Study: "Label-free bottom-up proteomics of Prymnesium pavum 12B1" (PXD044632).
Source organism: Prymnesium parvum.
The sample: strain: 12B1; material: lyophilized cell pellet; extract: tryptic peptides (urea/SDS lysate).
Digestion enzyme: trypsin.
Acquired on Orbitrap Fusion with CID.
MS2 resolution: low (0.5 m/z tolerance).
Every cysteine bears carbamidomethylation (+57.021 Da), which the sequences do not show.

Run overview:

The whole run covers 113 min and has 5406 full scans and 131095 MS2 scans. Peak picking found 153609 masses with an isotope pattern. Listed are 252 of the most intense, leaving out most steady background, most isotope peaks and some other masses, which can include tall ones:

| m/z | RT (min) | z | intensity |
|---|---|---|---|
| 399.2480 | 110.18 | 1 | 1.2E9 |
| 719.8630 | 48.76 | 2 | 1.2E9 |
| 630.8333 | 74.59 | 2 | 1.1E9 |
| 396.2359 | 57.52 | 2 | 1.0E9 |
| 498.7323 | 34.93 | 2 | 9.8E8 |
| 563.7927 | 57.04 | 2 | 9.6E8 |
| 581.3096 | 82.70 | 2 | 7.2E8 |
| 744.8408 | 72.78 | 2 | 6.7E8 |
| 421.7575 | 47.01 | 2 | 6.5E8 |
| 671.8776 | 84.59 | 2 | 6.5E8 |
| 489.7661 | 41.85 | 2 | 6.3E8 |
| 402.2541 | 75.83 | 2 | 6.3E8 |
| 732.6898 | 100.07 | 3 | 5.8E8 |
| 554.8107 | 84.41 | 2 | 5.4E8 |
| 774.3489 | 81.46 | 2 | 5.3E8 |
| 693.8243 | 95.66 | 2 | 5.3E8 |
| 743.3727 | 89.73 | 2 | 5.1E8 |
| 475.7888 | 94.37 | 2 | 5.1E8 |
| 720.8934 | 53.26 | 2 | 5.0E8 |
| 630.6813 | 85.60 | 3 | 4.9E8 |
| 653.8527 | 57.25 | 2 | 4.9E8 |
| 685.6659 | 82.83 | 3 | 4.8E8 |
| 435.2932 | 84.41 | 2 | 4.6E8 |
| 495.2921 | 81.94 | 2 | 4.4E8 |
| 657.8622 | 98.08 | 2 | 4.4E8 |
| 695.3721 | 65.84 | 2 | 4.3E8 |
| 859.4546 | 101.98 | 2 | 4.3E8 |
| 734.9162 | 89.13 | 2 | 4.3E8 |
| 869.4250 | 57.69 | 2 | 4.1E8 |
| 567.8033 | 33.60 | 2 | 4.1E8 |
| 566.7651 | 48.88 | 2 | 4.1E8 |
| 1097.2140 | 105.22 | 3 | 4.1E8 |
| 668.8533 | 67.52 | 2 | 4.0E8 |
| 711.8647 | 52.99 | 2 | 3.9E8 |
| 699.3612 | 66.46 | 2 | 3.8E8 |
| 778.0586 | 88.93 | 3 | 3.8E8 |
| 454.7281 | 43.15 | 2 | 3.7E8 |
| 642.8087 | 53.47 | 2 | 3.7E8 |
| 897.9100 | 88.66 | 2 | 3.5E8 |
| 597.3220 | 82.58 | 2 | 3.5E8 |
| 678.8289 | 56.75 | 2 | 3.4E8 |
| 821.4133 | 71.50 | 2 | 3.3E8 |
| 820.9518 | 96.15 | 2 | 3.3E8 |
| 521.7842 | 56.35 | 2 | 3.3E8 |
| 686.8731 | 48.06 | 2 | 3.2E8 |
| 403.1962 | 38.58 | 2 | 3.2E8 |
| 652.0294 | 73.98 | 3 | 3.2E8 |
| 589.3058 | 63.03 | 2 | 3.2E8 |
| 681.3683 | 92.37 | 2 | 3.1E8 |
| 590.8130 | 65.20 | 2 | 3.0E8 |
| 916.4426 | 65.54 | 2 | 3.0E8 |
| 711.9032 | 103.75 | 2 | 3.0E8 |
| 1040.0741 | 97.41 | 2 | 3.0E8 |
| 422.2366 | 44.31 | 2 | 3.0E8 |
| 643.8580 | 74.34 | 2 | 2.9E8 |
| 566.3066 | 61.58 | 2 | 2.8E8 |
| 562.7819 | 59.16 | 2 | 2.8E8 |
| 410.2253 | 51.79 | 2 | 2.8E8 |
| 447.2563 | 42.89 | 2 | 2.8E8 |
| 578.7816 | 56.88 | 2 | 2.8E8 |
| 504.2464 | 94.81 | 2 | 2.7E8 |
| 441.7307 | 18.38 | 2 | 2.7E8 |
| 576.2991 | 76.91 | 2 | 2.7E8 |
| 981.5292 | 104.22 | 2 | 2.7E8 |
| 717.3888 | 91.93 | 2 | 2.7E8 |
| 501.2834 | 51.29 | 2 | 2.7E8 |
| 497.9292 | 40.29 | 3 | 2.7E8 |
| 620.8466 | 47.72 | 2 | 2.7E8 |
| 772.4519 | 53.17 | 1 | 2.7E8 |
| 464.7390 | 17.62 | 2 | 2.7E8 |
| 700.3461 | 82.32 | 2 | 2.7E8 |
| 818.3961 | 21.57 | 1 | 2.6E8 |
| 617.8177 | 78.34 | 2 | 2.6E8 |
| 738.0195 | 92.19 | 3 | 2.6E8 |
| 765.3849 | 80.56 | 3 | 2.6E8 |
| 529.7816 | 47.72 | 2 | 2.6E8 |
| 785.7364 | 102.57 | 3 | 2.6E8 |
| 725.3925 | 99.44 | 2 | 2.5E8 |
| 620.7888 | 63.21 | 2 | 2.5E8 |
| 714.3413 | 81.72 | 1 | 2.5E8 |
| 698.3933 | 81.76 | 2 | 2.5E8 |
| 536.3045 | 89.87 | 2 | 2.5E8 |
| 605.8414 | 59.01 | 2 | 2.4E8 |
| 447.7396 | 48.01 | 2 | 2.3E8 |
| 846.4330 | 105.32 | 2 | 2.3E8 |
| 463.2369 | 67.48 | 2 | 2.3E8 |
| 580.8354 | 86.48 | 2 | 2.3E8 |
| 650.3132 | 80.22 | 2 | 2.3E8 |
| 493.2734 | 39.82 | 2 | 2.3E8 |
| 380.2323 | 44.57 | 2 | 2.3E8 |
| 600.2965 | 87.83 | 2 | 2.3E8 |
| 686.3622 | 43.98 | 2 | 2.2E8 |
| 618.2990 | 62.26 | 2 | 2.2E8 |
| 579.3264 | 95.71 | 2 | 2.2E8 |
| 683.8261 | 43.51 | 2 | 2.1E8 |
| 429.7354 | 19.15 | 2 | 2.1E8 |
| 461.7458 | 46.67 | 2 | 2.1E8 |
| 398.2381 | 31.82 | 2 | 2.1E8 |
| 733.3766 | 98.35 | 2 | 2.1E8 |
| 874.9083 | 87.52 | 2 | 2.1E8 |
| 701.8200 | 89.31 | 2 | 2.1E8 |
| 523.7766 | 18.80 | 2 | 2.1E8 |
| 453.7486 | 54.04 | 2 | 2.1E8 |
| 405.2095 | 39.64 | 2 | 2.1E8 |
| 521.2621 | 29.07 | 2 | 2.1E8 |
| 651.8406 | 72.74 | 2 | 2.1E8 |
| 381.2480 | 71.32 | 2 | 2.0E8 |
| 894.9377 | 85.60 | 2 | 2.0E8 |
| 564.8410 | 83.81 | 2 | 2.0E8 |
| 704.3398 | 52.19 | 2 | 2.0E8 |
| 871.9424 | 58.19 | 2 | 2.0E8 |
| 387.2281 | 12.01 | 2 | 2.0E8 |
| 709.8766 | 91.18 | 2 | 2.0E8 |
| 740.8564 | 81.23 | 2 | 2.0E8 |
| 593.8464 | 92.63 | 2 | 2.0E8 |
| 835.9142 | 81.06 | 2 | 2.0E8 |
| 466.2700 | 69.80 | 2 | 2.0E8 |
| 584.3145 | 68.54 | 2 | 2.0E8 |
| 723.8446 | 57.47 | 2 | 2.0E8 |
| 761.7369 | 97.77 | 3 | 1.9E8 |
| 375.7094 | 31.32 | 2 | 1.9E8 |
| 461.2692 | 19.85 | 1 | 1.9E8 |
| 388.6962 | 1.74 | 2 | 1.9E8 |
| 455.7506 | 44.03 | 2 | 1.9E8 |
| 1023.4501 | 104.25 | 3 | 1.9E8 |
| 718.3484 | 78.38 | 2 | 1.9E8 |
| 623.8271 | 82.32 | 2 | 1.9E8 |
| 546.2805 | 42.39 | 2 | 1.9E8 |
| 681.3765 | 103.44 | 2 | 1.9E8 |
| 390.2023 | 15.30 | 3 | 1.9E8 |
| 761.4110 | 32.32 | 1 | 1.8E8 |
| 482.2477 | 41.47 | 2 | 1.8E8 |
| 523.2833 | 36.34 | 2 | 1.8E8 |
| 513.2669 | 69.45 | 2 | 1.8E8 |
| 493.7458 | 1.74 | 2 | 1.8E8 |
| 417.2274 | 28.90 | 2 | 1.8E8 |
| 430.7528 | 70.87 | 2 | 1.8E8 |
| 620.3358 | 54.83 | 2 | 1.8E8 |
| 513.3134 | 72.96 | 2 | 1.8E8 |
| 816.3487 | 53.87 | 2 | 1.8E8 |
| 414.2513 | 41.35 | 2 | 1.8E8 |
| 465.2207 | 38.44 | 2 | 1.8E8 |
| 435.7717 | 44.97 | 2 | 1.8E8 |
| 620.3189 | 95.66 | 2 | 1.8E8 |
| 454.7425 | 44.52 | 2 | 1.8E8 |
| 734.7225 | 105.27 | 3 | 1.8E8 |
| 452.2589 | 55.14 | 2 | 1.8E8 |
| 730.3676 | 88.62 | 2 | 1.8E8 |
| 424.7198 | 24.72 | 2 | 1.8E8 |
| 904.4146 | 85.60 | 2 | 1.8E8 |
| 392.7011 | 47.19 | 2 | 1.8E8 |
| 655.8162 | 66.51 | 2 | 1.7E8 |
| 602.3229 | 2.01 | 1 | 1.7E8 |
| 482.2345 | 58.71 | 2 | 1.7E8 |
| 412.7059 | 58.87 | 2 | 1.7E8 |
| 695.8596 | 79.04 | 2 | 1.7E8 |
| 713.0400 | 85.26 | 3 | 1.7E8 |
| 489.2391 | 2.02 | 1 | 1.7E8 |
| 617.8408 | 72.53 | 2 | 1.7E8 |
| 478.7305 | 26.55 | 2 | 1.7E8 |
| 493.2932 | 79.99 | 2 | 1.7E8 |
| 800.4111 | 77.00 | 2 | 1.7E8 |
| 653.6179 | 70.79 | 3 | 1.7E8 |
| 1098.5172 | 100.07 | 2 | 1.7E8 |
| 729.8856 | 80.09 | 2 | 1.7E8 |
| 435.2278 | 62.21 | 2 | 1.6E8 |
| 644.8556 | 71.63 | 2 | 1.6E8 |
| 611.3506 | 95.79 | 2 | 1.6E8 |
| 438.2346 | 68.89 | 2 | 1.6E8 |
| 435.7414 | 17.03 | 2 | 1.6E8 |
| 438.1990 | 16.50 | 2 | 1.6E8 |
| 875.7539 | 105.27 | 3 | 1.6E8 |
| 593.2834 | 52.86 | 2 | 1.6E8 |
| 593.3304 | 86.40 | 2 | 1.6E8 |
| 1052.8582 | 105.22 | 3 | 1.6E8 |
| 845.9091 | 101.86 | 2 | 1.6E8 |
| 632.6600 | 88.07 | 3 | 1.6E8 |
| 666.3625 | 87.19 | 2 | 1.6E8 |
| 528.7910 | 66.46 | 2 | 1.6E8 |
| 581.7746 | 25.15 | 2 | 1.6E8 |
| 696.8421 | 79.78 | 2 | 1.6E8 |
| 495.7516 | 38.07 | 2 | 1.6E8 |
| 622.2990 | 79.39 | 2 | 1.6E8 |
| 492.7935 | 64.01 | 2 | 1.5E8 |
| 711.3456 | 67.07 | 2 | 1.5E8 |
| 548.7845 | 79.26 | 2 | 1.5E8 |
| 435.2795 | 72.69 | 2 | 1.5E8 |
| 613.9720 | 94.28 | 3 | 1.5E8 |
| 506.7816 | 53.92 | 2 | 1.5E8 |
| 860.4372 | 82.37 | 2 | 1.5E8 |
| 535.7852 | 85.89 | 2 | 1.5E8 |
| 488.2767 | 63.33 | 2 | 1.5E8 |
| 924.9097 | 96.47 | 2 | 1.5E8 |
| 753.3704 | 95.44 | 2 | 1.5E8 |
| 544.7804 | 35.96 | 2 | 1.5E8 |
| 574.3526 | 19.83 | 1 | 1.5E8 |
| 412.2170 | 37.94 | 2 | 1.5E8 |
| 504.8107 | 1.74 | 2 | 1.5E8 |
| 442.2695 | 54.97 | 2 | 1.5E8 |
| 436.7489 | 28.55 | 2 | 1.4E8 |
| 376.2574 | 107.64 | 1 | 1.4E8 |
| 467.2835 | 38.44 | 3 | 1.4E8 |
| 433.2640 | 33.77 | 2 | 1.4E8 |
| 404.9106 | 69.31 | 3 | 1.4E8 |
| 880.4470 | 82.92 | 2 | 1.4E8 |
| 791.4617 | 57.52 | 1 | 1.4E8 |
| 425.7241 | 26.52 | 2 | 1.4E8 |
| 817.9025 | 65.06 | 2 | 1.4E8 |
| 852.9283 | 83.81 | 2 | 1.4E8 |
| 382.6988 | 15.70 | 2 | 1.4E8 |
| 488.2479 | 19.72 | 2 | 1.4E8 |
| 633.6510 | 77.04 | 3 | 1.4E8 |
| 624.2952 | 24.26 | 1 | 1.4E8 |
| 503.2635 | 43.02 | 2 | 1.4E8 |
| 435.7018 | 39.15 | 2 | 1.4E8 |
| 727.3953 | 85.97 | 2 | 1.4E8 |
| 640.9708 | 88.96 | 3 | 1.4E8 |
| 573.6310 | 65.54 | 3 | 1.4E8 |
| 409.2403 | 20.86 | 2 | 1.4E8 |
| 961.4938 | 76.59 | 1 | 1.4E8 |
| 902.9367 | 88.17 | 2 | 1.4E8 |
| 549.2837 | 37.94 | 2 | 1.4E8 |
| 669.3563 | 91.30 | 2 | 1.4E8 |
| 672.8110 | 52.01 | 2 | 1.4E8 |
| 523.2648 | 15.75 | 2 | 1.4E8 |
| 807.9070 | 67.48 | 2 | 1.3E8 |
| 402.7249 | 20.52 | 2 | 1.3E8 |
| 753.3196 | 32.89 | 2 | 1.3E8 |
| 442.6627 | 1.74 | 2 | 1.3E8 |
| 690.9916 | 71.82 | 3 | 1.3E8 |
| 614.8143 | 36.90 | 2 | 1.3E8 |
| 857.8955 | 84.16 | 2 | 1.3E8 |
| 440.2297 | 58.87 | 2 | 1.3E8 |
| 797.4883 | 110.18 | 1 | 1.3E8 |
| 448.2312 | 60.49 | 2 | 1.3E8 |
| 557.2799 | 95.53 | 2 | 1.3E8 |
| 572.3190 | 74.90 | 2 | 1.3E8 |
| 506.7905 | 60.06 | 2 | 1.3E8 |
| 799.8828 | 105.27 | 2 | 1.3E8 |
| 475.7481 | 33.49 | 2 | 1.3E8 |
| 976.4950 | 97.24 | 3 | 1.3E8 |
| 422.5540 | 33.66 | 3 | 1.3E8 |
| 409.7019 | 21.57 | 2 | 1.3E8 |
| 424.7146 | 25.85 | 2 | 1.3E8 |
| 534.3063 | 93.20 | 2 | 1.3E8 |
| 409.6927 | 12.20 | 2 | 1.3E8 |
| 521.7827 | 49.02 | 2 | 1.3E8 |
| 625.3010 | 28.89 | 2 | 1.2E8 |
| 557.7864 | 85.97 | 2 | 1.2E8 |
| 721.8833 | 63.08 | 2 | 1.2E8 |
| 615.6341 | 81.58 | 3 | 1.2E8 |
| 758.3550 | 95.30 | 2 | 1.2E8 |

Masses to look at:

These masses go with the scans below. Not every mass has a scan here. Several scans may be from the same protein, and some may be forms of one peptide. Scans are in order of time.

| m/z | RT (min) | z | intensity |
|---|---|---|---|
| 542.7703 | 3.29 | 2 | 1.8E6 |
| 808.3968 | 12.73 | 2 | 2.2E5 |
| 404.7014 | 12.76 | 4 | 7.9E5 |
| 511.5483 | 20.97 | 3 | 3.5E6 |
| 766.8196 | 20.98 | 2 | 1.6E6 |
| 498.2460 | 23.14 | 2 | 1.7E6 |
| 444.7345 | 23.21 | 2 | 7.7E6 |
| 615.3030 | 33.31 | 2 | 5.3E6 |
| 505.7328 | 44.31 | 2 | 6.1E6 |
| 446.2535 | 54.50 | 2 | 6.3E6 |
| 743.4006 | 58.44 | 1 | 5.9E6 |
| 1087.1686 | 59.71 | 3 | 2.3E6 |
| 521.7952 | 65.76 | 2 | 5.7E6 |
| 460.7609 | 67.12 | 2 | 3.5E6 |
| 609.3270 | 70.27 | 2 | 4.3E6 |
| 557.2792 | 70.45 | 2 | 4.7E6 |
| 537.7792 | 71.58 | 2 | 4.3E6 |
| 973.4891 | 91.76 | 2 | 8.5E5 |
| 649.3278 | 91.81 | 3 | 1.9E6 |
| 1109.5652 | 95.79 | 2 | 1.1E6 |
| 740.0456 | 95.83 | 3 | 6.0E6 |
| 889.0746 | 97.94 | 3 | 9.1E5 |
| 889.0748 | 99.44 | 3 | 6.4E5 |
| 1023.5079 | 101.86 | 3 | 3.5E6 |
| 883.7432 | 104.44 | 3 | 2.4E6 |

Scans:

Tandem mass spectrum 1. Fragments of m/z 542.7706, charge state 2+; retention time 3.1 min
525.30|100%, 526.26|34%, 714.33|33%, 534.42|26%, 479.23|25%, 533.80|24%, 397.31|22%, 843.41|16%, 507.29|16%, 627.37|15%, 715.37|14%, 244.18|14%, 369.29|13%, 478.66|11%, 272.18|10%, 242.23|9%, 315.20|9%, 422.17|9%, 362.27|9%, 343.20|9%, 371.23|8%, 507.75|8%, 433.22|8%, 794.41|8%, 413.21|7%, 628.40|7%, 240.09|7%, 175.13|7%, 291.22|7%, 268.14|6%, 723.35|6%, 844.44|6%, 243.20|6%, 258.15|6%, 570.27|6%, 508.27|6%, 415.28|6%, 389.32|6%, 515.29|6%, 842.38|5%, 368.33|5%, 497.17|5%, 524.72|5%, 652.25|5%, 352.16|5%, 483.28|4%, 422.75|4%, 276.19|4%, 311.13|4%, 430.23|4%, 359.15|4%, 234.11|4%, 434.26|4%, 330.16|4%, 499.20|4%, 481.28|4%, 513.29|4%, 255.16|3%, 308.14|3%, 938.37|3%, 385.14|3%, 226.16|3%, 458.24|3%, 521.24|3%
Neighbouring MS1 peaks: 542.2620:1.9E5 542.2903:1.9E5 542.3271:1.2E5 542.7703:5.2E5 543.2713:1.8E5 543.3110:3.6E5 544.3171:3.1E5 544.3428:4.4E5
ID: AGLESGHAAGSK [confident]
Source protein: enoyl-CoA hydratase (AB1Y20_000089, A0AB34K5D5)
Matched peaks: 234.11 [y2], 242.23 [b3], 291.22 [y3], 343.20 [a4], 362.27 [y4], 371.23 [b4], 415.28 [y5-H2O], 422.17 [y9 2+], 430.23 [a5], 433.22 [y5], 458.24 [b5], 479.23 [y10 2+], 497.17 [b6-H2O], 507.29 [y11 2+], 515.29 [b6], 533.80 [precursor-H2O 2+], 570.27 [y6], 627.37 [y7], 628.40 [y7 13C], 652.25 [b7], 714.33 [y8], 715.37 [y8 13C], 723.35 [b8], 794.41 [b9], 843.41 [y9], 844.44 [y9 13C], 938.37 [b11]

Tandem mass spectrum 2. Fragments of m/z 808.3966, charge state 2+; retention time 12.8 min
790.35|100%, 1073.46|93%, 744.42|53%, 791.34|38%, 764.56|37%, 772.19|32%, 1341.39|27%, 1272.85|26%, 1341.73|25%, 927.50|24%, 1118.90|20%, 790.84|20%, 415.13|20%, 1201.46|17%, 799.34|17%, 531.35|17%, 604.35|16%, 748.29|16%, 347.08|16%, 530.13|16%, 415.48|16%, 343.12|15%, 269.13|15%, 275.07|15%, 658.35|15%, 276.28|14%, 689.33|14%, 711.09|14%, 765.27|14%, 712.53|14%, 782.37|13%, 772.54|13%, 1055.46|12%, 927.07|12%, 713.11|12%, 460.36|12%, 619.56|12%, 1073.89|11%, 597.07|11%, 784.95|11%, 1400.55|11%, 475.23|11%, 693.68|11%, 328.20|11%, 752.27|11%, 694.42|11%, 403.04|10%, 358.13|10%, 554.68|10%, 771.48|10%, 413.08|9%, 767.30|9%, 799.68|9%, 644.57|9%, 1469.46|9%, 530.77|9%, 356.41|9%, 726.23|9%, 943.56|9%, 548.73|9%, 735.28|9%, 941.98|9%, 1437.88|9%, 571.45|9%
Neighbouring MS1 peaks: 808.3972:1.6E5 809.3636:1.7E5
ID: SQQAKPGDDDLADKK [confident]
Source protein: Glycylpeptide N-tetradecanoyltransferase (AB1Y20_011640, A0AB34IHR2)
Matched peaks: 275.07 [y2], 415.13 [b4], 460.36 [y8 2+], 689.33 [y6], 764.56 [y14 2+], 799.34 [precursor-H2O 2+], 927.50 [b9], 1055.46 [y10-H2O], 1073.46 [y10], 1201.46 [y11], 1341.39 [b13], 1400.55 [y13], 1469.46 [b14]

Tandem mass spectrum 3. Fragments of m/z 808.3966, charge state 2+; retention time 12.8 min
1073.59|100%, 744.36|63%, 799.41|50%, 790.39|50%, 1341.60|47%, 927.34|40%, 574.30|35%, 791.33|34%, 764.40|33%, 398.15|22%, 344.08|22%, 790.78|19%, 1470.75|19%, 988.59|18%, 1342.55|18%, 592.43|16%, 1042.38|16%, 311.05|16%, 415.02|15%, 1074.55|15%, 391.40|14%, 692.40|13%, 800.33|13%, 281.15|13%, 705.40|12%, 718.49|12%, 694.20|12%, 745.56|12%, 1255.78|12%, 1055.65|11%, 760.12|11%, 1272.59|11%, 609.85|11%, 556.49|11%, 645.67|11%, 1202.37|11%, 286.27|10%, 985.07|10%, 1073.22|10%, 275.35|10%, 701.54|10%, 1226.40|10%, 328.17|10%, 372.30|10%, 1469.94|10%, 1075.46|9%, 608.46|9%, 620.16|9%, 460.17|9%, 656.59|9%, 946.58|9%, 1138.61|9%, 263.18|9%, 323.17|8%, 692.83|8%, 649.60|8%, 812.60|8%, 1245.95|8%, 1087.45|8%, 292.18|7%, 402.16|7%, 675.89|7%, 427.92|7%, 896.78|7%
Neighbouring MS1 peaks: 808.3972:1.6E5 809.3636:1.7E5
Same precursor as scan 2 and at about the same time. Recurring here: that scan's b4, b9, b13, y8 2+ and y10.
ID: SQQAKPGDDDLADKK [confident]
Source protein: Glycylpeptide N-tetradecanoyltransferase (AB1Y20_011640, A0AB34IHR2)
Matched peaks: 344.08 [b3], 398.15 [b4-NH3], 415.02 [b4], 460.17 [y8 2+], 574.30 [y5], 592.43 [y11-H2O 2+], 799.41 [precursor-H2O 2+], 927.34 [b9], 1042.38 [b10], 1073.59 [y10], 1074.55 [y10 13C], 1226.40 [b12], 1272.59 [y12], 1341.60 [b13], 1342.55 [b13 13C]

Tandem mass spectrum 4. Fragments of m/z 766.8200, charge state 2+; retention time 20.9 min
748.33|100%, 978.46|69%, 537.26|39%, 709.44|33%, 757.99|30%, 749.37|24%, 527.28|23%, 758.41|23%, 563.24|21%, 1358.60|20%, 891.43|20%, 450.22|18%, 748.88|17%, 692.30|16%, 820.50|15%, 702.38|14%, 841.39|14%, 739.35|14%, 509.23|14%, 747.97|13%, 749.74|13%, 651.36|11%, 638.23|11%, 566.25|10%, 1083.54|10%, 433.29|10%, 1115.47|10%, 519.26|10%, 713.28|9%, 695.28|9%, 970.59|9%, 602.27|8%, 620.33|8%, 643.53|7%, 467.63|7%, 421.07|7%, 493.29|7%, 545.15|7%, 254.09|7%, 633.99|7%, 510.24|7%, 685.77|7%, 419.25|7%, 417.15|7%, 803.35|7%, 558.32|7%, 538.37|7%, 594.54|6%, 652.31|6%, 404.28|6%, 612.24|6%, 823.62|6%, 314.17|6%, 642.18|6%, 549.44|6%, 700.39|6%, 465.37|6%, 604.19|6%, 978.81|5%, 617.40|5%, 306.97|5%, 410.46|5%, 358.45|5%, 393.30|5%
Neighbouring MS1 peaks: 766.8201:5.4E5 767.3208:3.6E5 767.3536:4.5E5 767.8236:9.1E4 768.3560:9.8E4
ID: DSSQHSAQEICDR [confident]
Source protein: enoyl-CoA hydratase (AB1Y20_000089, A0AB34K5D5)
Matched peaks: 433.29 [y3-NH3], 450.22 [y3], 527.28 [a5], 537.26 [b5-H2O], 558.32 [y9 2+], 563.24 [y4], 642.18 [b6], 692.30 [y5], 695.28 [b7-H2O], 700.39 [y12-H2O 2+], 709.44 [y12 2+], 713.28 [b7], 757.99 [precursor-H2O 2+], 803.35 [y6-NH3], 820.50 [y6], 841.39 [b8], 891.43 [y7], 978.46 [y8], 1083.54 [b10], 1115.47 [y9], 1358.60 [b12]

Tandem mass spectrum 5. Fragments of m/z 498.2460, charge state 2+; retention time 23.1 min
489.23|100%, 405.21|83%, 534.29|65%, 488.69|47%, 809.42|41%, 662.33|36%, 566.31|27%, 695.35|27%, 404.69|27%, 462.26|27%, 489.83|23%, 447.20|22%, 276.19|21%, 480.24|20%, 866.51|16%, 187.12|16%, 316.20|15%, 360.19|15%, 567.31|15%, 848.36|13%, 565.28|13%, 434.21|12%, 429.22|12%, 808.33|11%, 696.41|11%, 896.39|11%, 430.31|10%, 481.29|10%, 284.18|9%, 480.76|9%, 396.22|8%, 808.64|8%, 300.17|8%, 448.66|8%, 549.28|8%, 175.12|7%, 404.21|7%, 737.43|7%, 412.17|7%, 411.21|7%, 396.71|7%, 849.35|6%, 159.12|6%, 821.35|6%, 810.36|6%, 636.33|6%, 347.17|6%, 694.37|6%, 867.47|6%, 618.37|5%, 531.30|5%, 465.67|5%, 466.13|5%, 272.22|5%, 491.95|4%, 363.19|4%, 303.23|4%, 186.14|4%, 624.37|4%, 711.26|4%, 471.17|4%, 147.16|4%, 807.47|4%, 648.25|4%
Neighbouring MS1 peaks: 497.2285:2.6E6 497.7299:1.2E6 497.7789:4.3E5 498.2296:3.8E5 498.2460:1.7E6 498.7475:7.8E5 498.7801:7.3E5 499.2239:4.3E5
ID: VSFQSSGQR [confident]
Source protein: Uncharacterized protein (AB1Y20_021811, A0AB34JN90)
Matched peaks: 159.12 [a2], 175.12 [y1], 187.12 [b2], 303.23 [y2], 316.20 [b3-H2O], 360.19 [y3], 405.21 [y7 2+], 429.22 [y4-H2O], 434.21 [a4], 447.20 [y4], 462.26 [b4], 489.23 [precursor-H2O 2+], 531.30 [b5-H2O], 534.29 [y5], 549.28 [b5], 618.37 [b6-H2O], 636.33 [b6], 662.33 [y6], 809.42 [y7], 810.36 [y7 13C], 821.35 [b8], 896.39 [y8]

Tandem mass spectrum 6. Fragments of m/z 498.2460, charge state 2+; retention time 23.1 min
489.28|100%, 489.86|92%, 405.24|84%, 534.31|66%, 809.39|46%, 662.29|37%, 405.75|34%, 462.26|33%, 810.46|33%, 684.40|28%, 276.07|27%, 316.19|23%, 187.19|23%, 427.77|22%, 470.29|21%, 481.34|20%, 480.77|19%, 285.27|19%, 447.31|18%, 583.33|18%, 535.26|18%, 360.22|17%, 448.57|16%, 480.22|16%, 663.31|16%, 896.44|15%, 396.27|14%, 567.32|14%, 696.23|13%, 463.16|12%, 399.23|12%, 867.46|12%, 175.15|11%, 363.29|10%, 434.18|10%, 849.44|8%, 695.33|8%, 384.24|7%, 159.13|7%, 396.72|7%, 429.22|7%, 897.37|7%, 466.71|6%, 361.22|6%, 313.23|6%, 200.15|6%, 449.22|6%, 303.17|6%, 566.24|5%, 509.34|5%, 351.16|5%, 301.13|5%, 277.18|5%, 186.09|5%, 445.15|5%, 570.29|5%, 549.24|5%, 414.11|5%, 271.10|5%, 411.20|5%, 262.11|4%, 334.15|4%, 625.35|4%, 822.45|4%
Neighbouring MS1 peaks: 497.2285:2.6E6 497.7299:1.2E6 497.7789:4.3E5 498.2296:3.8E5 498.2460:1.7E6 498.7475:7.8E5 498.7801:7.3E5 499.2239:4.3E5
Same precursor as scan 5 and at about the same time. Recurring here: that scan's y2, y3, y4, y5, y6, y7, y7 2+ and y8.
ID: VSFQSSGQR [confident]
Source protein: Uncharacterized protein (AB1Y20_021811, A0AB34JN90)
Matched peaks: 159.13 [a2], 175.15 [y1], 187.19 [b2], 285.27 [y2-H2O], 303.17 [y2], 316.19 [b3-H2O], 334.15 [b3], 360.22 [y3], 405.24 [y7 2+], 429.22 [y4-H2O], 445.15 [b4-NH3], 447.31 [y4], 462.26 [b4], 463.16 [b4 13C], 489.28 [precursor-H2O 2+], 534.31 [y5], 535.26 [y5 13C], 549.24 [b5], 662.29 [y6], 663.31 [y6 13C], 809.39 [y7], 896.44 [y8], 897.37 [y8 13C]

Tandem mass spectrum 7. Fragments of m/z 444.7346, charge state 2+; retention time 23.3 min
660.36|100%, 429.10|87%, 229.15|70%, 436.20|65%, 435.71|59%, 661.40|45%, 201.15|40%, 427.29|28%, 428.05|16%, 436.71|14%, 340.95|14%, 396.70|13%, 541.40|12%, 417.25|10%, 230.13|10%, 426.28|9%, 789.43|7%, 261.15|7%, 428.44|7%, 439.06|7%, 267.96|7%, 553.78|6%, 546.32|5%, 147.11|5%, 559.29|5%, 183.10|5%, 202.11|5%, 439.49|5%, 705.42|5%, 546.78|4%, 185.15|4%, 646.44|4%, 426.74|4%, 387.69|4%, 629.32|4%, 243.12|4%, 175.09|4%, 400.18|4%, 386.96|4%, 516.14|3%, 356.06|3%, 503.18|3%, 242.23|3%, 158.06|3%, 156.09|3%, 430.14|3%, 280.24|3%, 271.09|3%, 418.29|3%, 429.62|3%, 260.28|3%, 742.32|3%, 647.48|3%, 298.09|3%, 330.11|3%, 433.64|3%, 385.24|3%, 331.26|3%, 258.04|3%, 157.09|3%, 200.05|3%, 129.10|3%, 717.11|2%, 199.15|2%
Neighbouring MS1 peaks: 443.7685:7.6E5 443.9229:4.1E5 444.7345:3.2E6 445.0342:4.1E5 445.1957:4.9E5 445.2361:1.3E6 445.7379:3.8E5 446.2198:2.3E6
ID: VETDPSIK [likely]
Source protein: enoyl-CoA hydratase (AB1Y20_000089, A0AB34K5D5), if the peptide is right
Matched peaks: 129.10 [y1-H2O], 147.11 [y1], 201.15 [a2], 229.15 [b2], 242.23 [y2-H2O], 260.28 [y2], 417.25 [a4], 426.28 [y4-H2O], 427.29 [y4-NH3 or b4-H2O], 436.20 [precursor-H2O 2+], 541.40 [y5-H2O], 559.29 [y5], 629.32 [b6], 660.36 [y6], 661.40 [y6 13C], 742.32 [b7], 789.43 [y7]

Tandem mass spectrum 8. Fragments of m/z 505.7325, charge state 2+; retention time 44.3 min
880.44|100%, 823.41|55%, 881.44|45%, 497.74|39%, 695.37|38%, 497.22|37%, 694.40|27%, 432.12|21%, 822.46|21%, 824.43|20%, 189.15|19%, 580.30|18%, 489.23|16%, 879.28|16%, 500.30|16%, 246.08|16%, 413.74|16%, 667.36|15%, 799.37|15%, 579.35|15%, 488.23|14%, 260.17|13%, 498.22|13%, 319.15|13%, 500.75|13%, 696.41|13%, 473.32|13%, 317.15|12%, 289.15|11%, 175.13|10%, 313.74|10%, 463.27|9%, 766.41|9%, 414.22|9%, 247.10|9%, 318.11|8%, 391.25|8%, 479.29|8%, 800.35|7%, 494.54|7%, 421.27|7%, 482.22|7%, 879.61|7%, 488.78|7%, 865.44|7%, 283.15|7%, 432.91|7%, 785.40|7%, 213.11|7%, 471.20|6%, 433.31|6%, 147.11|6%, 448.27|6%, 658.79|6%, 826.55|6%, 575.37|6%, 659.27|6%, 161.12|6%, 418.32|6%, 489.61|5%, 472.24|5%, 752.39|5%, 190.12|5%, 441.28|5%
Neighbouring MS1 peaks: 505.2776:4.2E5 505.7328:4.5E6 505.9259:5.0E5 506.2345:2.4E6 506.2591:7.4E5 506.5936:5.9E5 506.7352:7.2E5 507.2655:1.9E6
ID: MGGADTSMLK [confident]
Source protein: enoyl-CoA hydratase (AB1Y20_000089, A0AB34K5D5)
Matched peaks: 147.11 [y1], 161.12 [a2], 189.15 [b2], 246.08 [b3], 260.17 [y2], 289.15 [a4], 317.15 [b4], 391.25 [y3], 414.22 [b5-H2O], 432.12 [b5], 497.22 [precursor-H2O 2+], 579.35 [y5], 694.40 [y6], 822.46 [y8], 879.28 [y9]

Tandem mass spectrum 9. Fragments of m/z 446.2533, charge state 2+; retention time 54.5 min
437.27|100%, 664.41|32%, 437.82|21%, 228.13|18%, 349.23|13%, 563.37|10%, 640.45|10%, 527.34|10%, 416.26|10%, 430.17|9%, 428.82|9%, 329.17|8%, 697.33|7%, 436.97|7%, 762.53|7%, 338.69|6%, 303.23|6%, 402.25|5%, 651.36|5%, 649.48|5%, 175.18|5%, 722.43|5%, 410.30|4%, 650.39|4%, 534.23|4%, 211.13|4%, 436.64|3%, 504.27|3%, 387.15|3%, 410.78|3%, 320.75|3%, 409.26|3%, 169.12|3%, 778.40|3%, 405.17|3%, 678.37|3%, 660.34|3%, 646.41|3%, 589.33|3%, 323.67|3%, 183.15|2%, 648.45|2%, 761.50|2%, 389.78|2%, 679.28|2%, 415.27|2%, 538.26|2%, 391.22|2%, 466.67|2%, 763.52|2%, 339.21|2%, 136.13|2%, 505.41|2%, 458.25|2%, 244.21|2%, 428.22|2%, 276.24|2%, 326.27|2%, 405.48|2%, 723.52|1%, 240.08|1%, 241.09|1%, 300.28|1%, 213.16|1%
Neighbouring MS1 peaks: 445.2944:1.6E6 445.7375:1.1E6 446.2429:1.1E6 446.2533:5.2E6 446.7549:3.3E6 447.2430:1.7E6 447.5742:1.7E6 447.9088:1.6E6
ID: LNTFLQR [confident]
Source protein: Glycylpeptide N-tetradecanoyltransferase (AB1Y20_011640, A0AB34IHR2)
Matched peaks: 175.18 [y1], 211.13 [b2-NH3], 228.13 [b2], 303.23 [y2], 329.17 [b3], 389.78 [y6 2+], 416.26 [y3], 437.27 [precursor-H2O 2+], 563.37 [y4], 589.33 [b5], 646.41 [y5-H2O], 664.41 [y5], 761.50 [y6-NH3], 778.40 [y6]

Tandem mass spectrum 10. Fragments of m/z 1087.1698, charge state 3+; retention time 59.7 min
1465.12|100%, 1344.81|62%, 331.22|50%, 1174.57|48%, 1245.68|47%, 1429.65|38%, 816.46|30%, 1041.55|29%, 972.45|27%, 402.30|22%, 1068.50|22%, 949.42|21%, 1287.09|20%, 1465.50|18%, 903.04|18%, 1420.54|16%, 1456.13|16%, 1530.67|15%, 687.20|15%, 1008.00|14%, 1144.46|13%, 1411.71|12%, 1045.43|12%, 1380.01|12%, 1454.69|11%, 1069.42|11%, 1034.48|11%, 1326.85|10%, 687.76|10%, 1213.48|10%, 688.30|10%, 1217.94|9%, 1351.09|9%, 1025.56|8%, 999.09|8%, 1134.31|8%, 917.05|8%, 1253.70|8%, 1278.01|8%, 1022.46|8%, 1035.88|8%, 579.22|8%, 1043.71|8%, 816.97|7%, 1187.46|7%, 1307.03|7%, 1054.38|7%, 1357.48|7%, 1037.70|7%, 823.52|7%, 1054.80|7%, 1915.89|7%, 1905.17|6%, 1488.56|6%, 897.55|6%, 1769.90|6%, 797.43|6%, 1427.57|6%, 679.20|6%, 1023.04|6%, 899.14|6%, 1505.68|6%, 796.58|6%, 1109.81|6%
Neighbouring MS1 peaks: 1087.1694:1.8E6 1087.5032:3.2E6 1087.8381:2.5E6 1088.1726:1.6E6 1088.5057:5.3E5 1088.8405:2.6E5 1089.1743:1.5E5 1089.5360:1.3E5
ID: SGTPTDKPDAAPDSSAGSSSVVASDGVEGEVAPSK [probable]
Source protein: Glycylpeptide N-tetradecanoyltransferase (AB1Y20_011640, A0AB34IHR2)
Matched peaks: 331.22 [y3], 402.30 [y4], 687.20 [y7 or b7], 816.46 [y8], 897.55 [y9-H2O], 917.05 [y20 2+], 949.42 [b21-H2O 2+], 972.45 [y10], 999.09 [b22-H2O 2+], 1008.00 [b22 2+], 1034.48 [b23-H2O 2+], 1041.55 [b11], 1043.71 [b23 2+], 1144.46 [b25 2+], 1174.57 [y12], 1213.48 [b27-H2O 2+], 1245.68 [y13], 1253.70 [b13], 1278.01 [b28-H2O 2+ or y28-H2O 2+], 1287.09 [y28 2+ or b28 2+], 1344.81 [y14], 1351.09 [y29 2+], 1380.01 [b30 2+], 1427.57 [b15], 1429.65 [b31 2+], 1456.13 [b32-H2O 2+], 1465.12 [b32 2+], 1530.67 [y16], 1915.89 [b21]

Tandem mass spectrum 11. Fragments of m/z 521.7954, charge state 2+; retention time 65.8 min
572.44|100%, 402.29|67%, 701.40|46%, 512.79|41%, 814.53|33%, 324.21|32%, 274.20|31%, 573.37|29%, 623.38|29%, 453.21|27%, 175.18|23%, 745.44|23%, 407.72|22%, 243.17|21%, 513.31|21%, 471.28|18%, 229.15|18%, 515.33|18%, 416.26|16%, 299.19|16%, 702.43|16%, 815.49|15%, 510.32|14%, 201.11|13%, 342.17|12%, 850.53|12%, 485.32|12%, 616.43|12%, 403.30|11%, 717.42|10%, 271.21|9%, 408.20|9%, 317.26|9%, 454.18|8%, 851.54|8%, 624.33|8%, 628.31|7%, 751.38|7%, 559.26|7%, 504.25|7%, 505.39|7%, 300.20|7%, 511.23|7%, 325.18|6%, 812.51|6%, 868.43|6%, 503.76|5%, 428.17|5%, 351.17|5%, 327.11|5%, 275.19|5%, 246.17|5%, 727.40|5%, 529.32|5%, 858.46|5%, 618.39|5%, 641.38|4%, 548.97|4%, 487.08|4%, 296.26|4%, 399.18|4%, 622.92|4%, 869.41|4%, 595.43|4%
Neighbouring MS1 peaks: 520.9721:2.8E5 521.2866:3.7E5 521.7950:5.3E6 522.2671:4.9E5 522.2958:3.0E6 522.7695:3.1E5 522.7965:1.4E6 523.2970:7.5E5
ID: EVLEGLQVR [confident]
Source protein: Glycylpeptide N-tetradecanoyltransferase (AB1Y20_011640, A0AB34IHR2)
Matched peaks: 175.18 [y1], 201.11 [a2], 229.15 [b2], 274.20 [y2], 324.21 [b3-H2O], 342.17 [b3], 402.29 [y3], 403.30 [y3 13C], 407.72 [y7 2+], 453.21 [b4-H2O], 454.18 [b4-H2O 13C], 471.28 [b4], 510.32 [b5-H2O], 511.23 [b5-H2O 13C], 512.79 [precursor-H2O 2+], 515.33 [y4], 572.44 [y5], 573.37 [y5 13C], 623.38 [b6-H2O], 624.33 [b6-H2O 13C], 641.38 [b6], 701.40 [y6], 702.43 [y6 13C], 751.38 [b7-H2O], 814.53 [y7], 815.49 [y7 13C], 850.53 [b8-H2O], 851.54 [b8-H2O 13C], 868.43 [b8], 869.41 [b8 13C]

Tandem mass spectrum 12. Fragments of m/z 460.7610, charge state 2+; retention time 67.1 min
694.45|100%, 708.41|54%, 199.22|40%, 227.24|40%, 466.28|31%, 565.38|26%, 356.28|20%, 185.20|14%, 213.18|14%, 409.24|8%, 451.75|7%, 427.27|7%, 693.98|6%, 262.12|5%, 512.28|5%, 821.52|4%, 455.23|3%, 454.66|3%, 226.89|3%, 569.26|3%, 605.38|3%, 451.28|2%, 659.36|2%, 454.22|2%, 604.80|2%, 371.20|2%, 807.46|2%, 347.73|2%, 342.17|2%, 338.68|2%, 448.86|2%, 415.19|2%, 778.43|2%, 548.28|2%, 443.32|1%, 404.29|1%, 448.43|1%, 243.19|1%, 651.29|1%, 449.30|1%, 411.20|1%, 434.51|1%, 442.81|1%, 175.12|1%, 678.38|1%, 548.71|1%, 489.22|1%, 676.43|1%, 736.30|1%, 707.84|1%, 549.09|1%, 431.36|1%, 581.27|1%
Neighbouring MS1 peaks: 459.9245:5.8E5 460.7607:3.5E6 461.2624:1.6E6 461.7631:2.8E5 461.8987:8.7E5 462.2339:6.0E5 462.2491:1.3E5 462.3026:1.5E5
ID: LIEVGFSR [confident]
Source protein: Glycylpeptide N-tetradecanoyltransferase (AB1Y20_011640, A0AB34IHR2)
Matched peaks: 199.22 [a2], 227.24 [b2], 262.12 [y2], 356.28 [b3], 409.24 [y3], 427.27 [a4], 451.75 [precursor-H2O 2+], 455.23 [b4], 466.28 [y4], 512.28 [b5], 565.38 [y5], 659.36 [b6], 694.45 [y6], 807.46 [y7]

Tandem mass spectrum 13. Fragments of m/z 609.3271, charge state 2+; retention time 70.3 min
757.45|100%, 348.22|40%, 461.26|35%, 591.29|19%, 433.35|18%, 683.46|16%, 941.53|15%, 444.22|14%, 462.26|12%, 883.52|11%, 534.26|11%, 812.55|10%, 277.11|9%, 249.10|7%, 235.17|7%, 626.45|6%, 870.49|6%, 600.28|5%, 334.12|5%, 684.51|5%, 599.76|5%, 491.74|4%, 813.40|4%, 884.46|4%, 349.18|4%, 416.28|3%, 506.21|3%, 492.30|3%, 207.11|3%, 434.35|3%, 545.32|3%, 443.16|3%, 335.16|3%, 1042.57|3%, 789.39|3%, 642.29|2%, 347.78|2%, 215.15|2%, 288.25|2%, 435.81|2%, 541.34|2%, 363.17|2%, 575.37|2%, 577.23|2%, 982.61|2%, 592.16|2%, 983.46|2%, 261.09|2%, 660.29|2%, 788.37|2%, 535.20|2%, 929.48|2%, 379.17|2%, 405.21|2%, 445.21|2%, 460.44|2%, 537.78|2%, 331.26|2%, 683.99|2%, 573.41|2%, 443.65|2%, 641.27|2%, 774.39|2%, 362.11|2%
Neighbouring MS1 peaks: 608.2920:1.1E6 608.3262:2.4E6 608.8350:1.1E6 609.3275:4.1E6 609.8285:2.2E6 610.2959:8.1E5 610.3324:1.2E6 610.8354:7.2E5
ID: LYALPDTPATR [confident]
Source protein: Glycylpeptide N-tetradecanoyltransferase (AB1Y20_011640, A0AB34IHR2)
Matched peaks: 249.10 [a2], 277.11 [b2], 348.22 [b3], 433.35 [a4], 435.81 [y8 2+], 444.22 [y4], 445.21 [y4 13C], 461.26 [b4], 462.26 [b4 13C], 545.32 [y5], 642.29 [y6-H2O], 757.45 [y7], 774.39 [b7], 870.49 [y8], 941.53 [y9]

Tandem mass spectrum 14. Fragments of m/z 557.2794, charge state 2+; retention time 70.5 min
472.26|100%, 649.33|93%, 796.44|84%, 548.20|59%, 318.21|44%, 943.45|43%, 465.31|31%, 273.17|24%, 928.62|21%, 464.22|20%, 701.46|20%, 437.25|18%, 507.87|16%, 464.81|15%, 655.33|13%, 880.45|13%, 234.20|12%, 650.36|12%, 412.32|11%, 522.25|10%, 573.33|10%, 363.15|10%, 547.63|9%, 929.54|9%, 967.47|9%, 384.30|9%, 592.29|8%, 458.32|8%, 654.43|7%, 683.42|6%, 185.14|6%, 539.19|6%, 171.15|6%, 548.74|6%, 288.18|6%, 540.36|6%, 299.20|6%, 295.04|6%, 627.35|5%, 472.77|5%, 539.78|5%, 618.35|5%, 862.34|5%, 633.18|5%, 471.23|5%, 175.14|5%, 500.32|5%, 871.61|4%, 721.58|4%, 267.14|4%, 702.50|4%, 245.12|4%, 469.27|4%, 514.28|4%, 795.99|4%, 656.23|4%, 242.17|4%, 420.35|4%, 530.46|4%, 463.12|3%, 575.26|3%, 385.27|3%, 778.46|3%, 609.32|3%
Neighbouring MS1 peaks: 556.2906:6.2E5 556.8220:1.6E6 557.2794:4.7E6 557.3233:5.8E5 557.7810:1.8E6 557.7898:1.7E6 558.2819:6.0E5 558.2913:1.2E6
ID: GLFFGQTESK [confident]
Source protein: enoyl-CoA hydratase (AB1Y20_000089, A0AB34K5D5)
Matched peaks: 171.15 [b2], 234.20 [y2], 318.21 [b3], 363.15 [y3], 437.25 [a4], 464.22 [y4], 465.31 [b4], 472.26 [y8 2+], 522.25 [b5], 548.20 [precursor-H2O 2+], 575.26 [y5-NH3], 592.29 [y5], 649.33 [y6], 650.36 [b6], 778.46 [y7-H2O], 796.44 [y7], 862.34 [b8-H2O], 880.45 [b8], 943.45 [y8], 967.47 [b9]

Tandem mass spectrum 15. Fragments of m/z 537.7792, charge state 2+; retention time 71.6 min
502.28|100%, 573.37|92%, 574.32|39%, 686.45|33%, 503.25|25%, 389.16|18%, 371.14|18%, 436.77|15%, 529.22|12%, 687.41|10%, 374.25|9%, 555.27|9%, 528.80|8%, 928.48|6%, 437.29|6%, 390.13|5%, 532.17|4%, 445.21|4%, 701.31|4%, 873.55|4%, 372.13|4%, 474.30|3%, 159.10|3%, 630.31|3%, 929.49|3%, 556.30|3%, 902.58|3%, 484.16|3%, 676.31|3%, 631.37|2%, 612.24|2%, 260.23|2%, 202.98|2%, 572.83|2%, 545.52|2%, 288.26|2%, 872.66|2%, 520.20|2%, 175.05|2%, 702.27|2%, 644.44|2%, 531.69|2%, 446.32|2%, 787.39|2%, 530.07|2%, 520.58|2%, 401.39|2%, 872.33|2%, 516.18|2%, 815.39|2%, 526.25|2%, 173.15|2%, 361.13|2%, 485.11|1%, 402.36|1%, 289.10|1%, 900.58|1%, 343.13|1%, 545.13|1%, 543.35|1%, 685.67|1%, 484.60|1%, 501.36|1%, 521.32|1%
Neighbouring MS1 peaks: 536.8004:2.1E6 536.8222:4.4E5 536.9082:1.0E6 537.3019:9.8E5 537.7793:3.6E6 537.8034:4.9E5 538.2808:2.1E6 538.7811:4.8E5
ID: DSWIAGANIK [confident]
Source protein: enoyl-CoA hydratase (AB1Y20_000089, A0AB34K5D5)
Matched peaks: 159.10 [imm(W)], 175.05 [a2], 202.98 [b2], 260.23 [y2], 371.14 [b3-H2O], 374.25 [y3], 389.16 [b3], 390.13 [b3 13C], 436.77 [y8 2+], 445.21 [y4], 474.30 [a4], 484.16 [b4-H2O], 502.28 [y5 or b4], 528.80 [precursor-H2O 2+], 555.27 [b5-H2O], 573.37 [y6], 574.32 [y6 13C], 612.24 [b6-H2O], 630.31 [b6], 686.45 [y7], 687.41 [y7 13C], 701.31 [b7], 702.27 [b7 13C], 815.39 [b8], 872.66 [y8], 928.48 [b9], 929.49 [b9 13C]

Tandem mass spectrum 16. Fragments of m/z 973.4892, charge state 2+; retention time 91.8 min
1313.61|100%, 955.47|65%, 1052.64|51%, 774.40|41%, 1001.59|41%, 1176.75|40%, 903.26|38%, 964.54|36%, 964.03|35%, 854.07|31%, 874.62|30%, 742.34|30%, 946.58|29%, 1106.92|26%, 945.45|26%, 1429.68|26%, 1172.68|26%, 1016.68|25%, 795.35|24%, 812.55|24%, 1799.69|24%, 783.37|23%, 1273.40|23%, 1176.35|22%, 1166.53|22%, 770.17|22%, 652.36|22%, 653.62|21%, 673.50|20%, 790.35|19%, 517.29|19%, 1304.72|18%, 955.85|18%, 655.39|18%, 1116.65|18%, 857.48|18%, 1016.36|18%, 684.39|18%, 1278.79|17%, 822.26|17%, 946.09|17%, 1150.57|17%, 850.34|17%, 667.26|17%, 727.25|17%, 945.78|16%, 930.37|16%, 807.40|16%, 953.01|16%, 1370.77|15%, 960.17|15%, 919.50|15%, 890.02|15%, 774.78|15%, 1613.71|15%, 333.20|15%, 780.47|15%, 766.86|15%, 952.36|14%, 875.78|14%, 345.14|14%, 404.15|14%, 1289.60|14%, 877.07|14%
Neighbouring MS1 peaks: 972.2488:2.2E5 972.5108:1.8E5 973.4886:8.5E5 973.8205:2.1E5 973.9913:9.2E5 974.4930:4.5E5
ID: FVSEAVHCLETGVIASAR [confident]
Source protein: enoyl-CoA hydratase (AB1Y20_000089, A0AB34K5D5)
Matched peaks: 333.20 [y3], 404.15 [y4], 517.29 [y5], 655.39 [y7-H2O], 673.50 [y7], 742.34 [y14 2+ or a7], 770.17 [b7], 774.40 [y8], 807.40 [b15 2+ or y15 2+], 850.34 [y16 2+], 903.26 [y9], 930.37 [b8], 964.54 [precursor-H2O 2+], 1016.68 [y10], 1172.68 [b10], 1176.75 [y11], 1273.40 [b11], 1313.61 [y12], 1429.68 [b13], 1613.71 [b15]

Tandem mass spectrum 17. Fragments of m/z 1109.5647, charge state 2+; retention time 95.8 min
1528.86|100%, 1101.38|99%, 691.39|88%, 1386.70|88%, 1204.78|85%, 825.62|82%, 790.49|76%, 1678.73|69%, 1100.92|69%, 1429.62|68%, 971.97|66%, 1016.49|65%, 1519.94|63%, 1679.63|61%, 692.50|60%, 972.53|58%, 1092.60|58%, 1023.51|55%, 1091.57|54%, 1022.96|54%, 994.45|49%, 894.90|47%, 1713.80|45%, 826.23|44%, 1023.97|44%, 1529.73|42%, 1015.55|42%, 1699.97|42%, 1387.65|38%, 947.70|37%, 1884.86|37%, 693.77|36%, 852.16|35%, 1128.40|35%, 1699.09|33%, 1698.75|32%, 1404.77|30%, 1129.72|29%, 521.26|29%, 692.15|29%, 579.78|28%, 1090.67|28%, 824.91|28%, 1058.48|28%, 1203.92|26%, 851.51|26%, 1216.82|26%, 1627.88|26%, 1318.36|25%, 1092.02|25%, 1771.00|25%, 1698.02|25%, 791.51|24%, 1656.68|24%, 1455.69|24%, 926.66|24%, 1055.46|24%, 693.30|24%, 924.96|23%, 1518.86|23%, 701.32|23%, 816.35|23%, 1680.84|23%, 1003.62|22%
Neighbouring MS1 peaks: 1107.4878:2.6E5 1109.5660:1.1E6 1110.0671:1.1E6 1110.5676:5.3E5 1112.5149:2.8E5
ID: LTQYGHDSILSNVVGLADTSK [probable]
Source protein: enoyl-CoA hydratase (AB1Y20_000089, A0AB34K5D5)
Matched peaks: 521.26 [y5], 691.39 [y7], 790.49 [y8], 791.51 [y8 13C], 1003.62 [y10], 1015.55 [b9], 1090.67 [y11], 1100.92 [precursor-H2O 2+], 1101.38 [precursor-NH3 2+], 1128.40 [b10], 1203.92 [y12], 1518.86 [y15], 1698.02 [b16]

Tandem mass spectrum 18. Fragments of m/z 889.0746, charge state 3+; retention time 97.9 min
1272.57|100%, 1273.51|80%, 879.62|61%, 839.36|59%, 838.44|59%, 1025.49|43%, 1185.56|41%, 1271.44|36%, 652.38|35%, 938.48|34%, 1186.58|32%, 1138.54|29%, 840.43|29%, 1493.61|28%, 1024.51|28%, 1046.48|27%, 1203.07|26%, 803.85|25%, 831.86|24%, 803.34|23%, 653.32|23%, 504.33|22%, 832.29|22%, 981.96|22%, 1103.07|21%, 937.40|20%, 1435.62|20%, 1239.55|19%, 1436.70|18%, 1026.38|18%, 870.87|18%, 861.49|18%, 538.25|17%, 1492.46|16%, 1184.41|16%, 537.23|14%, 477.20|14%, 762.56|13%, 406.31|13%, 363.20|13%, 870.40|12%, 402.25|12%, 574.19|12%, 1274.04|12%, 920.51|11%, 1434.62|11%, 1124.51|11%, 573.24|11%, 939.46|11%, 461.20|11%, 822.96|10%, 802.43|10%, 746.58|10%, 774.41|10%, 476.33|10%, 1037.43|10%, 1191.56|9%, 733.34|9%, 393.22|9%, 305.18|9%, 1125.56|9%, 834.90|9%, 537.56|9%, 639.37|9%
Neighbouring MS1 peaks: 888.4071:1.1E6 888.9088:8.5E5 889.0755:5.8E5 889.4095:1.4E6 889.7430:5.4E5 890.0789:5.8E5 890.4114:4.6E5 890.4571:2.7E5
ID: M(ox)LEALESAEQATAITHEGQMAFDR [confident]
Source protein: enoyl-CoA hydratase (AB1Y20_000089, A0AB34K5D5)
Matched peaks: 461.20 [b4], 477.20 [y8 2+], 574.19 [b5], 639.37 [y5], 774.41 [y14 2+], 838.44 [y15 2+], 861.49 [b8], 938.48 [y17 2+], 981.96 [y18 2+], 1046.48 [y19 2+], 1103.07 [y20 2+], 1138.54 [y21 2+], 1191.56 [y10], 1203.07 [y22 2+], 1272.57 [b12-H2O], 1273.51 [b12-H2O 13C]

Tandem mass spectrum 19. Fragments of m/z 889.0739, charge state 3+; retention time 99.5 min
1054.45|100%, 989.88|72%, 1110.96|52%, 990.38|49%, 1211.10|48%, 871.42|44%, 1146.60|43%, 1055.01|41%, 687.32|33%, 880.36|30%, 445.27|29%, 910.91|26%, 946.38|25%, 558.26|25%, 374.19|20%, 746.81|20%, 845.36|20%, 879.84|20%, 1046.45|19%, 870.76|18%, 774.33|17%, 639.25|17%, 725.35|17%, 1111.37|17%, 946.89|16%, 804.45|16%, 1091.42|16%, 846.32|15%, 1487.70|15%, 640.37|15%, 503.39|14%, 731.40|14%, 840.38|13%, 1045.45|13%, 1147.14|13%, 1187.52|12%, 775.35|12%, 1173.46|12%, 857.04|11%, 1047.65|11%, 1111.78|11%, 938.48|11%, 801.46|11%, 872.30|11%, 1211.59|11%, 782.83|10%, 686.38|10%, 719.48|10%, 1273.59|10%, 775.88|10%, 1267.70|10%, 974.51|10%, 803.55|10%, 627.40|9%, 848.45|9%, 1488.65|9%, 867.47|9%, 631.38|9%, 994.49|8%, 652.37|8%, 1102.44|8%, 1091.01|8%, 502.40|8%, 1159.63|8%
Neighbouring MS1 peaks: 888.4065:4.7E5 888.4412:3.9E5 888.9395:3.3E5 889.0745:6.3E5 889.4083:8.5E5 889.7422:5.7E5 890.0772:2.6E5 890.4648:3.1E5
ID: MLEALESAEQATAITHEGQM(ox)AFDR [confident]
Source protein: enoyl-CoA hydratase (AB1Y20_000089, A0AB34K5D5)
Matched peaks: 374.19 [b3], 445.27 [b4], 558.26 [b5], 687.32 [b6], 746.81 [y13 2+], 774.33 [b7], 782.83 [y14 2+], 840.38 [y7], 845.36 [b8], 910.91 [y16 2+], 946.89 [y17 2+], 974.51 [b9], 989.88 [y18 2+], 1045.45 [y19-H2O 2+], 1054.45 [y19 2+], 1102.44 [b10], 1110.96 [y20 2+], 1146.60 [y21 2+], 1173.46 [b11], 1211.10 [y22 2+], 1267.70 [y23 2+]

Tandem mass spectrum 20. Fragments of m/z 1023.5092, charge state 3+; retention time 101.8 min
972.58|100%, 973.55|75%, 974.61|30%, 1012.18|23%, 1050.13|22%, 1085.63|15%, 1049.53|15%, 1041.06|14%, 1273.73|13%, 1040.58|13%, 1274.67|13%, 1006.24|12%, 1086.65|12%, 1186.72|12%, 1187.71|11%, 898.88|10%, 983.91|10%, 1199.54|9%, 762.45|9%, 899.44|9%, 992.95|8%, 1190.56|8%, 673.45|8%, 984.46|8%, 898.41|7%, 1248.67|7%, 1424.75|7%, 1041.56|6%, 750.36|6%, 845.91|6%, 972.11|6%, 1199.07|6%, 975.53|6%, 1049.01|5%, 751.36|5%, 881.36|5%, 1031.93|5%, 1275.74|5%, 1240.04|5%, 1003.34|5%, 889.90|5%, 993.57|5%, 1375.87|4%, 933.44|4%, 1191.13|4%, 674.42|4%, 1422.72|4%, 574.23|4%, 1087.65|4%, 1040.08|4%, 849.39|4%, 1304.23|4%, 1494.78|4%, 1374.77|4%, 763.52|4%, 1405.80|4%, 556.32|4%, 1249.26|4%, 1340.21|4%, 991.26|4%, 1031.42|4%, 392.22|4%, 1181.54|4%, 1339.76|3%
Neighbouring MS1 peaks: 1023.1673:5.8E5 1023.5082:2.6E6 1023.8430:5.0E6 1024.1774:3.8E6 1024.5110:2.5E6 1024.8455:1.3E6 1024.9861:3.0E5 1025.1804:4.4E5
ID: EMEAIVPEHCIIASNTSTLPIGEIASASK [probable]
Source protein: enoyl-CoA hydratase (AB1Y20_000089, A0AB34K5D5)
Matched peaks: 392.22 [y4], 556.32 [b5-H2O], 574.23 [b5], 673.45 [b6], 674.42 [b6 13C], 762.45 [y8], 763.52 [y8 13C], 881.36 [b8-H2O], 898.88 [b16 2+], 899.44 [b8], 972.58 [y10], 973.55 [y10 13C], 983.91 [b18-H2O 2+ or b18-NH3 2+], 992.95 [b18 2+], 1040.08 [b19-H2O 2+], 1049.01 [b19 2+], 1085.63 [y11], 1086.65 [y11 13C], 1186.72 [y12], 1187.71 [y12 13C], 1273.73 [y13], 1274.67 [y13 13C], 1340.21 [y26 2+], 1374.77 [y14], 1375.87 [y14 13C], 1422.72 [b12]

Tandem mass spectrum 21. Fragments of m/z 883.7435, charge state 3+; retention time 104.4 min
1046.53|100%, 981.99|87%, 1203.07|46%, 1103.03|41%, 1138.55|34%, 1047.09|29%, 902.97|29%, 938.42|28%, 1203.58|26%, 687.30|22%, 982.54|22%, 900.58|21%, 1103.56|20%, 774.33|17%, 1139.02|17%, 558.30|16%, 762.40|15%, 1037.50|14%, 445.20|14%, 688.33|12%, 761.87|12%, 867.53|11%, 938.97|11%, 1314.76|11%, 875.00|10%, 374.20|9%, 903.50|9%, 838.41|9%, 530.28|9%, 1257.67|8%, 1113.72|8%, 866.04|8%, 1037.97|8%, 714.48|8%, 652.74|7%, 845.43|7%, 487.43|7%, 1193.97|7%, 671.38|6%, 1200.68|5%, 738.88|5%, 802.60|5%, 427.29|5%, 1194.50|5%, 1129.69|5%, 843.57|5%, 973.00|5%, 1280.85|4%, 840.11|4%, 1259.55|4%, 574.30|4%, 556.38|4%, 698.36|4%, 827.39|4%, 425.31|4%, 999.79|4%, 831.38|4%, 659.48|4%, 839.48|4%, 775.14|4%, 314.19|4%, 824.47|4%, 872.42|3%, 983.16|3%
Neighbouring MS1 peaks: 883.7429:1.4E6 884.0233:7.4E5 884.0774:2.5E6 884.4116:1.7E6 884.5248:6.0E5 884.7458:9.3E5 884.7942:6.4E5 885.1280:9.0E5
Compared with scan 19, the neutral mass is about 15.99 Da lighter. Shared peaks include scan 19's b3, b4, b5, b6 and b8. Moved by the same mass, divided by the ion's charge: that scan's y7 to 824.47, y13 2+ to 738.88, y16 2+ to 902.97, y17 2+ to 938.42, y18 2+ to 981.99.
ID: MLEALESAEQATAITHEGQMAFDR [confident]
Source protein: enoyl-CoA hydratase (AB1Y20_000089, A0AB34K5D5)
Matched peaks: 374.20 [b3], 427.29 [b4-H2O], 445.20 [b4], 530.28 [a5], 558.30 [b5], 652.74 [y11 2+], 687.30 [b6], 738.88 [y13 2+], 774.33 [b7 or y14 2+], 802.60 [y22 3+], 824.47 [y7], 827.39 [b8-H2O], 838.41 [y15 2+], 845.43 [b8], 902.97 [y16 2+], 938.42 [y17 2+], 973.00 [y18-H2O 2+], 981.99 [y18 2+], 1037.50 [y19-H2O 2+], 1046.53 [y19 2+], 1103.03 [y20 2+], 1129.69 [y21-H2O 2+], 1138.55 [y21 2+], 1203.07 [y22 2+], 1259.55 [y23 2+]

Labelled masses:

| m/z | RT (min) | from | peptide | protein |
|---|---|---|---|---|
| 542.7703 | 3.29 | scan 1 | AGLESGHAAGSK | enoyl-CoA hydratase (A0AB34K5D5) |
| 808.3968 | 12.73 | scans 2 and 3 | SQQAKPGDDDLADKK | Glycylpeptide N-tetradecanoyltransferase (A0AB34IHR2) |
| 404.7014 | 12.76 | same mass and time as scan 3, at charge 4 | SQQAKPGDDDLADKK | Glycylpeptide N-tetradecanoyltransferase (A0AB34IHR2) |
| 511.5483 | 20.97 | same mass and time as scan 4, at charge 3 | DSSQHSAQEICDR | enoyl-CoA hydratase (A0AB34K5D5) |
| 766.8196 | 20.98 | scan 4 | DSSQHSAQEICDR | enoyl-CoA hydratase (A0AB34K5D5) |
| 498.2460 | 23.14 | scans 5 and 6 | VSFQSSGQR | Uncharacterized protein (A0AB34JN90) |
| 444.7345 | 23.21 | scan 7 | VETDPSIK (uncertain) | enoyl-CoA hydratase (A0AB34K5D5), if the peptide is right |
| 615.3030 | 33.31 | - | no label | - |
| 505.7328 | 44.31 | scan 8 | MGGADTSMLK | enoyl-CoA hydratase (A0AB34K5D5) |
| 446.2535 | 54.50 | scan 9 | LNTFLQR | Glycylpeptide N-tetradecanoyltransferase (A0AB34IHR2) |
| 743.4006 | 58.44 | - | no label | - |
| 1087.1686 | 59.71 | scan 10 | SGTPTDKPDAAPDSSAGSSSVVASDGVEGEVAPSK | Glycylpeptide N-tetradecanoyltransferase (A0AB34IHR2) |
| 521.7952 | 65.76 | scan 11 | EVLEGLQVR | Glycylpeptide N-tetradecanoyltransferase (A0AB34IHR2) |
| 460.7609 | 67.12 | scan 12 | LIEVGFSR | Glycylpeptide N-tetradecanoyltransferase (A0AB34IHR2) |
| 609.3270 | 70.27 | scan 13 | LYALPDTPATR | Glycylpeptide N-tetradecanoyltransferase (A0AB34IHR2) |
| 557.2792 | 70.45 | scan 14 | GLFFGQTESK | enoyl-CoA hydratase (A0AB34K5D5) |
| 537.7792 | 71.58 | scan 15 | DSWIAGANIK | enoyl-CoA hydratase (A0AB34K5D5) |
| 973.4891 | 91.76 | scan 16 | FVSEAVHCLETGVIASAR | enoyl-CoA hydratase (A0AB34K5D5) |
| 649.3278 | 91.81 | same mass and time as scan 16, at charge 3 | FVSEAVHCLETGVIASAR | enoyl-CoA hydratase (A0AB34K5D5) |
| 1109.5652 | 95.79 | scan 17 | LTQYGHDSILSNVVGLADTSK | enoyl-CoA hydratase (A0AB34K5D5) |
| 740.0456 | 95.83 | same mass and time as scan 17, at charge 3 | LTQYGHDSILSNVVGLADTSK | enoyl-CoA hydratase (A0AB34K5D5) |
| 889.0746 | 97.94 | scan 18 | M(ox)LEALESAEQATAITHEGQMAFDR | enoyl-CoA hydratase (A0AB34K5D5) |
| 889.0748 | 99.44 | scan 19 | MLEALESAEQATAITHEGQM(ox)AFDR | enoyl-CoA hydratase (A0AB34K5D5) |
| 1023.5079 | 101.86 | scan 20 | EMEAIVPEHCIIASNTSTLPIGEIASASK | enoyl-CoA hydratase (A0AB34K5D5) |
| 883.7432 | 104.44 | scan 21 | MLEALESAEQATAITHEGQMAFDR | enoyl-CoA hydratase (A0AB34K5D5) |

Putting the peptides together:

- Scans 1, 4, 8, 14, 15, 16, 17, 18, 19, 20 and 21: 9 peptides of enoyl-CoA hydratase (AB1Y20_000089, A0AB34K5D5). These scans cover residues 81-114, 282-293, 313-322, 389-409, 438-466, 592-601, 647-659 and 664-681 of its 745 residues. Scan 7 may belong here too.
- Scans 2, 3, 9, 10, 11, 12 and 13: 6 peptides of Glycylpeptide N-tetradecanoyltransferase (AB1Y20_011640, A0AB34IHR2). These scans cover residues 16-39, 186-220, 290-297, 310-320 and 337-343 of its 481 residues.